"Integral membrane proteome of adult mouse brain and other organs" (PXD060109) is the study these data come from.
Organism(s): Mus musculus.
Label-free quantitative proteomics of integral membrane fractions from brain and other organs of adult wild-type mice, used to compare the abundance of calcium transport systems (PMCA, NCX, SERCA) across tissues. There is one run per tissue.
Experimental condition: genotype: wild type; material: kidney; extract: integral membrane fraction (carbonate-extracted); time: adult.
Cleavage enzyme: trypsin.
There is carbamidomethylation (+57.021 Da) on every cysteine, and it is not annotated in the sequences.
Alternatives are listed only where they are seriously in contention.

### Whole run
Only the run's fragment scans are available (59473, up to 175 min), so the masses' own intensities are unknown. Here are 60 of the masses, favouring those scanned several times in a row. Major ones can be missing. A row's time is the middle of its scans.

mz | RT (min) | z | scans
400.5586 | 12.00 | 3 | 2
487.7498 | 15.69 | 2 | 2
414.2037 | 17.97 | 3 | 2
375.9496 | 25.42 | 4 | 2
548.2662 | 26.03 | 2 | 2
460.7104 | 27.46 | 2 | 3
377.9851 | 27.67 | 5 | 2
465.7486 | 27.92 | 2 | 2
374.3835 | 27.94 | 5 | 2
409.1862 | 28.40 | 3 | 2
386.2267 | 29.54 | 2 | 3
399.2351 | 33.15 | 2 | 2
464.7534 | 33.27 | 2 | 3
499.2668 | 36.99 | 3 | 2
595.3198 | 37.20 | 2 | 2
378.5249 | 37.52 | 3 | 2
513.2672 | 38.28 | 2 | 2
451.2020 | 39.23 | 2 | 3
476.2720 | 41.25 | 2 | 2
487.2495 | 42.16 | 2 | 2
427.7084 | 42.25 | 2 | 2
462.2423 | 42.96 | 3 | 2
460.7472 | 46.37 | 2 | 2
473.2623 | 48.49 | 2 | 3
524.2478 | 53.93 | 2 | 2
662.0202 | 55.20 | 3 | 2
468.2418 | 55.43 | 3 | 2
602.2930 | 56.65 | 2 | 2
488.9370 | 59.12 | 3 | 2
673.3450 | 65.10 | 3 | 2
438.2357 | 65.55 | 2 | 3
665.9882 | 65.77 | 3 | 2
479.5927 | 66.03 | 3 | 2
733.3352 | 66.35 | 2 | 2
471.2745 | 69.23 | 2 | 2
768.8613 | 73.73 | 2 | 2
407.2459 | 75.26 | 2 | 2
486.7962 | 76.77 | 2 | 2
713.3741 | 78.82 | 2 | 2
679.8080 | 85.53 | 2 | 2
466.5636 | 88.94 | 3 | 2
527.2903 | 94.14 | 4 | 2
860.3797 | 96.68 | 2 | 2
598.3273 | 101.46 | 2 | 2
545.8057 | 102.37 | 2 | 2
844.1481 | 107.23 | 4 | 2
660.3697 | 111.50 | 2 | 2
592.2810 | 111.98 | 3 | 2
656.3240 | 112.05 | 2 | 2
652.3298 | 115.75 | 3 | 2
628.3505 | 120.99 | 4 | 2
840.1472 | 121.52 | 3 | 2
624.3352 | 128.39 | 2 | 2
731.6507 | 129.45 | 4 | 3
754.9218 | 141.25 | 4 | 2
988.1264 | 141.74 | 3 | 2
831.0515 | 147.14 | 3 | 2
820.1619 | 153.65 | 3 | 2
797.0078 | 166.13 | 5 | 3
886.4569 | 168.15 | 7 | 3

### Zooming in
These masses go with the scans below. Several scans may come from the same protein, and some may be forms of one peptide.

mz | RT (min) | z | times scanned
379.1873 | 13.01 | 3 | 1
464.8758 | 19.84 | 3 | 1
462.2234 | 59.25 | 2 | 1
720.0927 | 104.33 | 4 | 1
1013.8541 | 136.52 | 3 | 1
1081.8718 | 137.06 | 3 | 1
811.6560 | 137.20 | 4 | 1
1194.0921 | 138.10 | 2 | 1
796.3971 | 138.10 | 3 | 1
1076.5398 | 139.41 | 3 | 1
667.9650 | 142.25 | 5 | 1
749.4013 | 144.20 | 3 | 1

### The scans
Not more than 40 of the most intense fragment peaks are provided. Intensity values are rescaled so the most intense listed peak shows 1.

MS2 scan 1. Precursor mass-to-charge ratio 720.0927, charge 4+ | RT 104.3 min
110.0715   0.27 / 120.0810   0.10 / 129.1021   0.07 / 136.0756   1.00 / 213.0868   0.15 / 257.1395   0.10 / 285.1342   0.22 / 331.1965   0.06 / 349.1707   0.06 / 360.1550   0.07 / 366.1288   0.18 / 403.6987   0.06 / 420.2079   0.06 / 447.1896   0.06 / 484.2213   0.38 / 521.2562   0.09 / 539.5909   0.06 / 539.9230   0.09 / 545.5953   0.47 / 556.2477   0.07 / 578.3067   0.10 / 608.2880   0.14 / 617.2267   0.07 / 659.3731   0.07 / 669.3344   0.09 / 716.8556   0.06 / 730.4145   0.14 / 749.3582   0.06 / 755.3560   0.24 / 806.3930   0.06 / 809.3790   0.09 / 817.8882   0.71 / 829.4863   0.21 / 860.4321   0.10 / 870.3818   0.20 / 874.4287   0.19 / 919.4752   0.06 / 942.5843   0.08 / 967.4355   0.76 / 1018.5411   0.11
Possible identities:
* HFAAELHIVHYNSDLYPDFSTASDK | secure
From: Carbonic anhydrase 12 (Ca12, Q8CI85)
Assignments:
110.0715  immonium H
120.0810  immonium F
129.1021  y1-H2O
136.0756  immonium Y
213.0868  PD internal
257.1395  a2
285.1342  b2
349.1707  y3
360.1550  PDF internal
403.6987  b7++
420.2079  y4
447.1896  PDFS internal
484.2213  y9++
521.2562  y5
545.5953  b14+++
556.2477  b5
578.3067  b10++
608.2880  y6
669.3344  b6
716.8556  b12++
755.3560  y7
806.3930  b7
809.3790  b14-NH3++
817.8882  b14++
870.3818  y8
874.4287  b15++
919.4752  b8
967.4355  y9
1018.5411  b9

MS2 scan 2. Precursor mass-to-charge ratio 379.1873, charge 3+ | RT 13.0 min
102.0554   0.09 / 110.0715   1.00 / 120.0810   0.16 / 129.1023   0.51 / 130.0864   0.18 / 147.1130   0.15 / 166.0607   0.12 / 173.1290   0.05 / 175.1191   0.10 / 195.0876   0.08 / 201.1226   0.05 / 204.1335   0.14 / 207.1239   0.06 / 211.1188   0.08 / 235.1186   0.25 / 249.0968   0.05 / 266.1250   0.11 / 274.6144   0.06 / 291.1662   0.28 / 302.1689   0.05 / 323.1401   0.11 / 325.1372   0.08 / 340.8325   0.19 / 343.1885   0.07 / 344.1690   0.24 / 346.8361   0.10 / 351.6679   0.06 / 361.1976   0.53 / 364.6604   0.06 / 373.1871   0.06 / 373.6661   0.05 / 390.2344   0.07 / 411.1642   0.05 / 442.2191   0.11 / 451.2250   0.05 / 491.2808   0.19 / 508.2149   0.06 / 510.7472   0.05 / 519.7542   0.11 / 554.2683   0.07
Possible identities:
* PHGSEHTVSGK | secure
From: Carbonic anhydrase 12 (Ca12, Q8CI85)
Assignments:
102.0554  immonium E
110.0715  immonium H
129.1023  y1-H2O
130.0864  y1-NH3
147.1130  y1
173.1290  TV-CO internal
195.0876  HG internal
201.1226  TV internal
204.1335  y2
207.1239  a2
235.1186  b2
291.1662  y3
323.1401  b6++
346.8361  y10+++
364.6604  b7-H2O++
373.1871  precursor-H2O+++
373.6661  b7++
390.2344  y4
411.1642  HGSE internal
442.2191  y9-H2O++
451.2250  y9++
491.2808  y5
508.2149  b5
510.7472  y10-H2O++
519.7542  y10++

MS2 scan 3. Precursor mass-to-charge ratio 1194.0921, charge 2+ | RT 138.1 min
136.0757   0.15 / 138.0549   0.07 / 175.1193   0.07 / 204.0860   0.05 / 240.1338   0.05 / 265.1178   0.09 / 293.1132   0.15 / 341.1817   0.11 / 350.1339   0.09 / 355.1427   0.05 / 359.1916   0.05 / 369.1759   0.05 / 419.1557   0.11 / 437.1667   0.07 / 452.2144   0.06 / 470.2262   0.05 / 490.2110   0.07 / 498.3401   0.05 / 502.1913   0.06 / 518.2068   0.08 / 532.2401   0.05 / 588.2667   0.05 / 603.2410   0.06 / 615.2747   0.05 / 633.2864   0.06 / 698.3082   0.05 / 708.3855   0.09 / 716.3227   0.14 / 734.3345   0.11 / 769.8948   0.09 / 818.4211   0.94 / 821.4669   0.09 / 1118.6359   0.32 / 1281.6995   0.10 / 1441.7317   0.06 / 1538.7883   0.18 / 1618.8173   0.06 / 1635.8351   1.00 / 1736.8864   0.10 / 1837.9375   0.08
Possible identities:
* YEGSLTTPPCYPTVLWTVFR | secure
From: Carbonic anhydrase 12 (Ca12, Q8CI85)
Assignments:
136.0757  immonium Y
175.1193  y1
265.1178  a2
293.1132  b2
350.1339  b3
355.1427  PPC internal
359.1916  GSLT internal
419.1557  b4-H2O
437.1667  b4
518.2068  PPCY internal
532.2401  b5-H2O
633.2864  b6-H2O
708.3855  y5
734.3345  b7-H2O
769.8948  y12++
818.4211  y13++
821.4669  y6
1118.6359  y9
1281.6995  y10
1441.7317  y11
1538.7883  y12
1618.8173  y13-NH3
1635.8351  y13
1736.8864  y14
1837.9375  y15

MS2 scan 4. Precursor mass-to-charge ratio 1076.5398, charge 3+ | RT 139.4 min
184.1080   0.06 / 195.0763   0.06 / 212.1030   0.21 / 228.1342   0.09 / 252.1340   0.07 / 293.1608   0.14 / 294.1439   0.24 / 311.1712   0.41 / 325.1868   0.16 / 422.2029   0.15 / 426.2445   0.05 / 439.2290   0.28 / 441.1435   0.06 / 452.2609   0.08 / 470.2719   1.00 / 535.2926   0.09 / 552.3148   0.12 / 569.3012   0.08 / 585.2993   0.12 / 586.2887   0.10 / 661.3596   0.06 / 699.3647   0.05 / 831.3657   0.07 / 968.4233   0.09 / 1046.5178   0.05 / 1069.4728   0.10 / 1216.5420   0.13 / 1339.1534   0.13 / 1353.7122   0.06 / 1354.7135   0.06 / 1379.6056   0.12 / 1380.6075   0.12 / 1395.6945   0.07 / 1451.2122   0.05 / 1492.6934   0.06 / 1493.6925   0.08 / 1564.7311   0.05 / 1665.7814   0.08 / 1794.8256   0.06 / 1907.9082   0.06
Possible identities:
* NPVQISQEQLLALETALYFTHMDDPTPR | probable
From: Carbonic anhydrase 12 (Ca12, Q8CI85)
Assignments:
184.1080  a2
195.0763  b2-NH3
212.1030  b2
228.1342  VQ internal
293.1608  b3-H2O
294.1439  b3-NH3
311.1712  b3
325.1868  PVQ internal
422.2029  b4-NH3
439.2290  b4
452.2609  y4-H2O
470.2719  y4
535.2926  b5-NH3
552.3148  b5
585.2993  y5
831.3657  y7
968.4233  y8
1069.4728  y9
1216.5420  y10
1379.6056  y11
1380.6075  y11 13C
1492.6934  y12
1493.6925  y12 13C

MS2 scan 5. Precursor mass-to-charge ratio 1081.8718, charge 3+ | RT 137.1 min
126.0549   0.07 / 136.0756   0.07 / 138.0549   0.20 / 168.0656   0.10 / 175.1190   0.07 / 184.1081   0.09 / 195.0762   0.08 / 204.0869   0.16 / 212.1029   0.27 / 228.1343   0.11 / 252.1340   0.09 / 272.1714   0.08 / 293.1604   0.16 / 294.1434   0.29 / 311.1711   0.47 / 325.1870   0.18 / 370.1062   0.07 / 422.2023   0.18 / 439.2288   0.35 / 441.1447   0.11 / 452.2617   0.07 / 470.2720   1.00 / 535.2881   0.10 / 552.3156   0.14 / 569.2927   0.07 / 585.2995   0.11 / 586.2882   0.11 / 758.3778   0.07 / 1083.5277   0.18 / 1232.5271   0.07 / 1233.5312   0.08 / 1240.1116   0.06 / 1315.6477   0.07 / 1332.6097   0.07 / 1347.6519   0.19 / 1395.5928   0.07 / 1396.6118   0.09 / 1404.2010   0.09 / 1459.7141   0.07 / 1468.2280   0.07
Relative to scan 4, the neutral mass is about 16.00 Da heavier. Recurring here: scan 4's b2, b3, b4, b5, y4 and y5. Shifted by that mass: that scan's y10 to 1232.5271, y11 to 1395.5928.
Possible identities:
* NPVQISQEQLLALETALYFTHM(+15.99)DDPTPR | probable
From: Carbonic anhydrase 12 (Ca12, Q8CI85)
Assignments:
136.0756  immonium Y
175.1190  y1
184.1081  a2
195.0762  b2-NH3
212.1029  b2
228.1343  VQ internal
272.1714  y2
293.1604  b3-H2O
294.1434  b3-NH3
311.1711  b3
325.1870  PVQ internal
422.2023  b4-NH3
439.2288  b4
452.2617  y4-H2O
470.2720  y4
535.2881  b5-NH3
552.3156  b5
585.2995  y5
1232.5271  y10
1233.5312  y10 13C
1395.5928  y11

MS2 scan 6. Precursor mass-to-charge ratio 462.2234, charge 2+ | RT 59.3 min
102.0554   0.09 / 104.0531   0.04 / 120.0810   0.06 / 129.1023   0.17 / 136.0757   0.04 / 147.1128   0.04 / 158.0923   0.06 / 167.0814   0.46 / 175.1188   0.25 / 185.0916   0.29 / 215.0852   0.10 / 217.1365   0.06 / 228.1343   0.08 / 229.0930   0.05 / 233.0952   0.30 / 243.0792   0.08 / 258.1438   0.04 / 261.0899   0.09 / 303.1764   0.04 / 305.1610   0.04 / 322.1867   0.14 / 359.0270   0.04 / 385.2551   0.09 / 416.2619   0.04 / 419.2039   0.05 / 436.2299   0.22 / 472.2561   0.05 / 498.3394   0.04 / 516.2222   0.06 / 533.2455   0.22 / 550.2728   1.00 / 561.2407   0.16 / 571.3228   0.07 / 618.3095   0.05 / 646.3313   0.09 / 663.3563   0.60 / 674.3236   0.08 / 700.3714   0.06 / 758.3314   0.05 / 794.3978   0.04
Possible identities:
* EMINNFR | secure
From: Carbonic anhydrase 12 (Ca12, Q8CI85)
Assignments:
102.0554  a1
104.0531  immonium M
120.0810  immonium F
158.0923  y1-NH3
175.1188  y1
228.1343  IN internal
229.0930  NN internal
233.0952  a2
243.0792  b2-H2O
261.0899  b2
305.1610  y2-NH3
322.1867  y2
419.2039  y3-NH3
436.2299  y3
533.2455  y4-NH3
550.2728  y4
646.3313  y5-NH3
663.3563  y5
794.3978  y6

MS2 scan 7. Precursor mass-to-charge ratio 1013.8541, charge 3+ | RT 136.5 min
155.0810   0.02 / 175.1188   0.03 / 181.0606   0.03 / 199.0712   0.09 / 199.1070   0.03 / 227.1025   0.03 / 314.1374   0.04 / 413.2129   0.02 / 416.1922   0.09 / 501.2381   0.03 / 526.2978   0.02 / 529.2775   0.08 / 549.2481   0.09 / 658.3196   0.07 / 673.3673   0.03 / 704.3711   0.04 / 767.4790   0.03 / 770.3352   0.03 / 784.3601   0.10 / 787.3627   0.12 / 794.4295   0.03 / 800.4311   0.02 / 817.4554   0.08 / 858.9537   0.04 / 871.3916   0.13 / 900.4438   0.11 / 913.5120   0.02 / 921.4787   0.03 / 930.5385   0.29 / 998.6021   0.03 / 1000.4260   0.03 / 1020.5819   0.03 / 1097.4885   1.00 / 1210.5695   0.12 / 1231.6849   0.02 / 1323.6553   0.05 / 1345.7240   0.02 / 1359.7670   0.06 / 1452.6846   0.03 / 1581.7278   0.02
Possible identities:
* YKGQQVLIPGFNIEELLPESPGEYYR | secure
From: Carbonic anhydrase 12 (Ca12, Q8CI85)
Assignments:
155.0810  PG internal
175.1188  y1
199.1070  PE-CO internal
227.1025  PE internal
413.2129  GQQV internal
416.1922  PGFN internal
529.2775  PGFNI internal
549.2481  y9++
658.3196  PGFNIE internal
673.3673  b12++
704.3711  b6
784.3601  y6
794.4295  b14++
800.4311  b7-NH3
817.4554  b7
858.9537  b15++
871.3916  y7
913.5120  b8-NH3
930.5385  b8
1000.4260  y8
1097.4885  y9
1210.5695  y10
1231.6849  b11
1323.6553  y11
1345.7240  b12
1581.7278  y13

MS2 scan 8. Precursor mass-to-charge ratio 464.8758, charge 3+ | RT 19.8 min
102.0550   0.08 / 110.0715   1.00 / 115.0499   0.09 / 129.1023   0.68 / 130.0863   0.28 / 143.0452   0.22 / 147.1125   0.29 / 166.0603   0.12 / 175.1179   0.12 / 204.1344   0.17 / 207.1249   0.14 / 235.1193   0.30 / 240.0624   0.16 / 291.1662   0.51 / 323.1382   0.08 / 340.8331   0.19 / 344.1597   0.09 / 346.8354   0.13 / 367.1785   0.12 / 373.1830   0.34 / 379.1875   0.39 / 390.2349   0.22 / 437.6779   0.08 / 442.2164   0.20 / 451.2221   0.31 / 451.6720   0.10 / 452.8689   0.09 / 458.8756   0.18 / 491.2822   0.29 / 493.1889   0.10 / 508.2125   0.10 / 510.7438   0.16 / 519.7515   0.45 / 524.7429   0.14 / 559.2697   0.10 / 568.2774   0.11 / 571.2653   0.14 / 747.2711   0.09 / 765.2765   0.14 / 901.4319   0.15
Compared with scan 2, this peptide measures about 257.07 Da heavier. Shared peaks include that scan's y1, y2, y3, y4, y5, y9++, y10++ and y10+++. Moved by the same mass, divided by the ion's charge: scan 2's b5 to 765.2765 (b7 here), b6++ to 451.6720 (b8++ here).
Possible identities:
* (+27.99)-NDPHGSEHTVSGK | probable
From: Carbonic anhydrase 12 (Ca12, Q8CI85)
Assignments:
102.0550  immonium E
110.0715  immonium H
115.0499  a1
129.1023  y1-H2O
130.0863  y1-NH3
143.0452  b1
147.1125  y1
204.1344  y2
207.1249  PH-CO internal
235.1193  PH internal
240.0624  b2-H2O
291.1662  y3
346.8354  y10+++
379.1875  y11+++
390.2349  y4
442.2164  y9-H2O++
451.2221  y9++
451.6720  b8++
458.8756  precursor-H2O+++
491.2822  y5
493.1889  b9-H2O++
508.2125  PHGSE internal
510.7438  y10-H2O++
519.7515  y10++
559.2697  y11-H2O++
568.2774  y11++
747.2711  b7-H2O
765.2765  b7
901.4319  y9

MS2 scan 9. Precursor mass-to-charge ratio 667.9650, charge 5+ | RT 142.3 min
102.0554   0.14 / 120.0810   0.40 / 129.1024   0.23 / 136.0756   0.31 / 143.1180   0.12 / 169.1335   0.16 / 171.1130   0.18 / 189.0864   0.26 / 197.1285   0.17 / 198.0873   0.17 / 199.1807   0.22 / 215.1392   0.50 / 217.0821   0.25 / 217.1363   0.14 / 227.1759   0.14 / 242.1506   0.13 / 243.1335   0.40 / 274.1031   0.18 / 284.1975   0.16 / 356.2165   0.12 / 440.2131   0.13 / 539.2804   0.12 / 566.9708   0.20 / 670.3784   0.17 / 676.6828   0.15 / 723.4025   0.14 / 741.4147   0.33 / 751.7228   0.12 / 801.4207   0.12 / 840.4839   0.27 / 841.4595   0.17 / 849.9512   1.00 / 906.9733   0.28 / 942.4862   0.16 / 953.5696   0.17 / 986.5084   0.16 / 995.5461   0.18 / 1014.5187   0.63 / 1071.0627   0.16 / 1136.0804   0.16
Possible identities:
* SEGLAVLAVLIEIGSANPSYDKIFSHLQHVK | probable
From: Carbonic anhydrase 12 (Ca12, Q8CI85)
Assignments:
102.0554  immonium E
120.0810  immonium F
129.1024  y1-H2O
136.0756  immonium Y
143.1180  GL-CO internal
171.1130  GL internal
189.0864  a2
199.1807  LI-CO internal
215.1392  IE-CO internal
217.0821  b2
227.1759  LI internal
242.1506  LQ internal
243.1335  IE internal
274.1031  b3
284.1975  LAV internal
356.2165  LIE internal
440.2131  b5-H2O
539.2804  b6-H2O
566.9708  y14+++
670.3784  b7
676.6828  y18+++
723.4025  b8-H2O
741.4147  b8
801.4207  y13++
840.4839  b9
849.9512  y14++
906.9733  y15++
942.4862  y16++
953.5696  b10
995.5461  y8
1014.5187  y18++
1071.0627  y19++

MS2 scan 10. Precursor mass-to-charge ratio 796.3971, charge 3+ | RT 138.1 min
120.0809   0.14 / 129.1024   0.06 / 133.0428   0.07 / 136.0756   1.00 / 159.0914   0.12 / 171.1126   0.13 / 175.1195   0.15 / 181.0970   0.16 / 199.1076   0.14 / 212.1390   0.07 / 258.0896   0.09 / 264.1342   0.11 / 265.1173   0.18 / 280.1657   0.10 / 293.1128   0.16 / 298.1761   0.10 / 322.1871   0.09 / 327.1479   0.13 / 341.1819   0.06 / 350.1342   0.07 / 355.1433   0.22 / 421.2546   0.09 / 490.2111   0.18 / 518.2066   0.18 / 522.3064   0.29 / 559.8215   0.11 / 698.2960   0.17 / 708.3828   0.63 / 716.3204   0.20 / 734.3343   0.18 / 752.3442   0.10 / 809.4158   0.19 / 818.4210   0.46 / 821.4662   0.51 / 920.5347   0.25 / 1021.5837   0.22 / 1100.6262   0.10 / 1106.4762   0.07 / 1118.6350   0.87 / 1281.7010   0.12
Same neutral mass as scan 3, in a different charge state and at about the same time. The peaks in common include that scan's b2, b3, y1, y5, y6, y9, y10 and y13++.
Possible identities:
* YEGSLTTPPCYPTVLWTVFR | secure
From: Carbonic anhydrase 12 (Ca12, Q8CI85)
Assignments:
120.0809  immonium F
133.0428  immonium C(cam)
136.0756  immonium Y
159.0914  immonium W
171.1126  TP-CO internal
175.1195  y1
181.0970  TP-H2O internal
199.1076  TP internal
258.0896  PC internal
265.1173  a2
280.1657  PTV-H2O internal
293.1128  b2
298.1761  PTV internal
322.1871  y2
350.1342  b3
355.1433  PPC internal
421.2546  y3
518.2066  PPCY internal
522.3064  y4
559.8215  y9++
708.3828  y5
734.3343  b7-H2O
752.3442  b7
809.4158  y13-H2O++
818.4210  y13++
821.4662  y6
920.5347  y7
1021.5837  y8
1100.6262  y9-H2O
1106.4762  b10
1118.6350  y9
1281.7010  y10

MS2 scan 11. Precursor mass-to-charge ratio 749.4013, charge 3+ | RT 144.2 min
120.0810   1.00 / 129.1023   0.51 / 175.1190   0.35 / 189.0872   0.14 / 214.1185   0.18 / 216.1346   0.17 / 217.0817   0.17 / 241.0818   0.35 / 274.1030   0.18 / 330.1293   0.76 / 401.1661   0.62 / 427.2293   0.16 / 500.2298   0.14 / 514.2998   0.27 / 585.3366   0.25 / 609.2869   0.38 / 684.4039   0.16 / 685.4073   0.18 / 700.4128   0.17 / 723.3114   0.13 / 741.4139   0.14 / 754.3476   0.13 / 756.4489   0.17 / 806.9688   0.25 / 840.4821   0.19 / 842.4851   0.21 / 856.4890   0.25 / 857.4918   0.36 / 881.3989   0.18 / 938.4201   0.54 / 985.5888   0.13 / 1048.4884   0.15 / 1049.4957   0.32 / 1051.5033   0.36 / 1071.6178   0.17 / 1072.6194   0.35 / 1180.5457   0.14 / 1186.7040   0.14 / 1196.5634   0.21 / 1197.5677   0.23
Against scan 9, the neutral mass is about 1089.61 Da lighter. Recurring here: scan 9's b2, b3, b8 and b9.
Possible identities:
* SEGLAVLAVLIEIGSANPSYDK | probable
From: Carbonic anhydrase 12 (Ca12, Q8CI85)
Assignments:
129.1023  y1-H2O
189.0872  a2
217.0817  b2
274.1030  b3
609.2869  y5
741.4139  b8
840.4821  b9
881.3989  y8
938.4201  y9
1051.5033  y10
1180.5457  y11

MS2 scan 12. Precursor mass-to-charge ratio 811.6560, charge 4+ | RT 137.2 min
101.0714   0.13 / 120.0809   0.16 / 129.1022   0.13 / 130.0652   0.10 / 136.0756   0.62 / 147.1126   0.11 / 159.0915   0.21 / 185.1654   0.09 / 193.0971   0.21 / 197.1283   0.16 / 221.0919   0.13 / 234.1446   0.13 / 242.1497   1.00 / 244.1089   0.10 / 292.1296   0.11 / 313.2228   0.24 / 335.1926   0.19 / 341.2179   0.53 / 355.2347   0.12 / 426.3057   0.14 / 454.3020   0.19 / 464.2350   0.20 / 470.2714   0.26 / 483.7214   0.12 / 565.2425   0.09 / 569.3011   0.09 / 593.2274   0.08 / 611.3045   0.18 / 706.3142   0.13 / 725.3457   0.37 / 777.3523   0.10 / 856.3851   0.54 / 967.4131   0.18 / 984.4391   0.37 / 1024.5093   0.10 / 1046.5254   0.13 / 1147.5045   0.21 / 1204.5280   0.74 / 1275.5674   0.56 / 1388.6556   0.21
Possible identities:
* NPVQISQEQLLALETALYFTHM(+15.99)DDPTPR | uncertain
From: Carbonic anhydrase 12 (Ca12, Q8CI85), if the peptide is right
Assignments:
101.0714  immonium Q
120.0809  immonium F
136.0756  immonium Y
470.2714  y4
967.4131  y8-NH3
984.4391  y8
1024.5093  b9
Likely also present: GALVLGYEGWLAGYQMNFETSK, charge 3, m/z 812.06; its peaks: y1 147.1126, y2 234.1446, b3 242.1497, y3 335.1926, b4 341.2179, b5 454.3020, y4 464.2350, y5 611.3045, y6 725.3457, y7 856.3851, b10 1046.5254, y9 1147.5045, y10 1204.5280, y11 1275.5674, y12 1388.6556

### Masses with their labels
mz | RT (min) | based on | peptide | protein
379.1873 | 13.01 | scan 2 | PHGSEHTVSGK | Ca12
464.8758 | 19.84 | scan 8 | (+27.99)-NDPHGSEHTVSGK | Ca12
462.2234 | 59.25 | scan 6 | EMINNFR | Ca12
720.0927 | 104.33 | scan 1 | HFAAELHIVHYNSDLYPDFSTASDK | Ca12
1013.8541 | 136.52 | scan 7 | YKGQQVLIPGFNIEELLPESPGEYYR | Ca12
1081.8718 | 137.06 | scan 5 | NPVQISQEQLLALETALYFTHM(+15.99)DDPTPR | Ca12
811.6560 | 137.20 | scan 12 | NPVQISQEQLLALETALYFTHM(+15.99)DDPTPR (uncertain) | Ca12, if the peptide is right
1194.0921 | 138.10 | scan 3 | YEGSLTTPPCYPTVLWTVFR | Ca12
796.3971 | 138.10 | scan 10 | YEGSLTTPPCYPTVLWTVFR | Ca12
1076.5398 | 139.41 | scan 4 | NPVQISQEQLLALETALYFTHMDDPTPR | Ca12
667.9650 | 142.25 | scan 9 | SEGLAVLAVLIEIGSANPSYDKIFSHLQHVK | Ca12
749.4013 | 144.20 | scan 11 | SEGLAVLAVLIEIGSANPSYDK | Ca12

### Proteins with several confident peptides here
- Scans 1, 2, 3, 4, 5, 6, 7, 8, 9, 10 and 11: 9 peptides of Carbonic anhydrase 12 (Ca12, Q8CI85). These scans cover residues 127-276 of its 354 residues. Scan 12 may belong here too.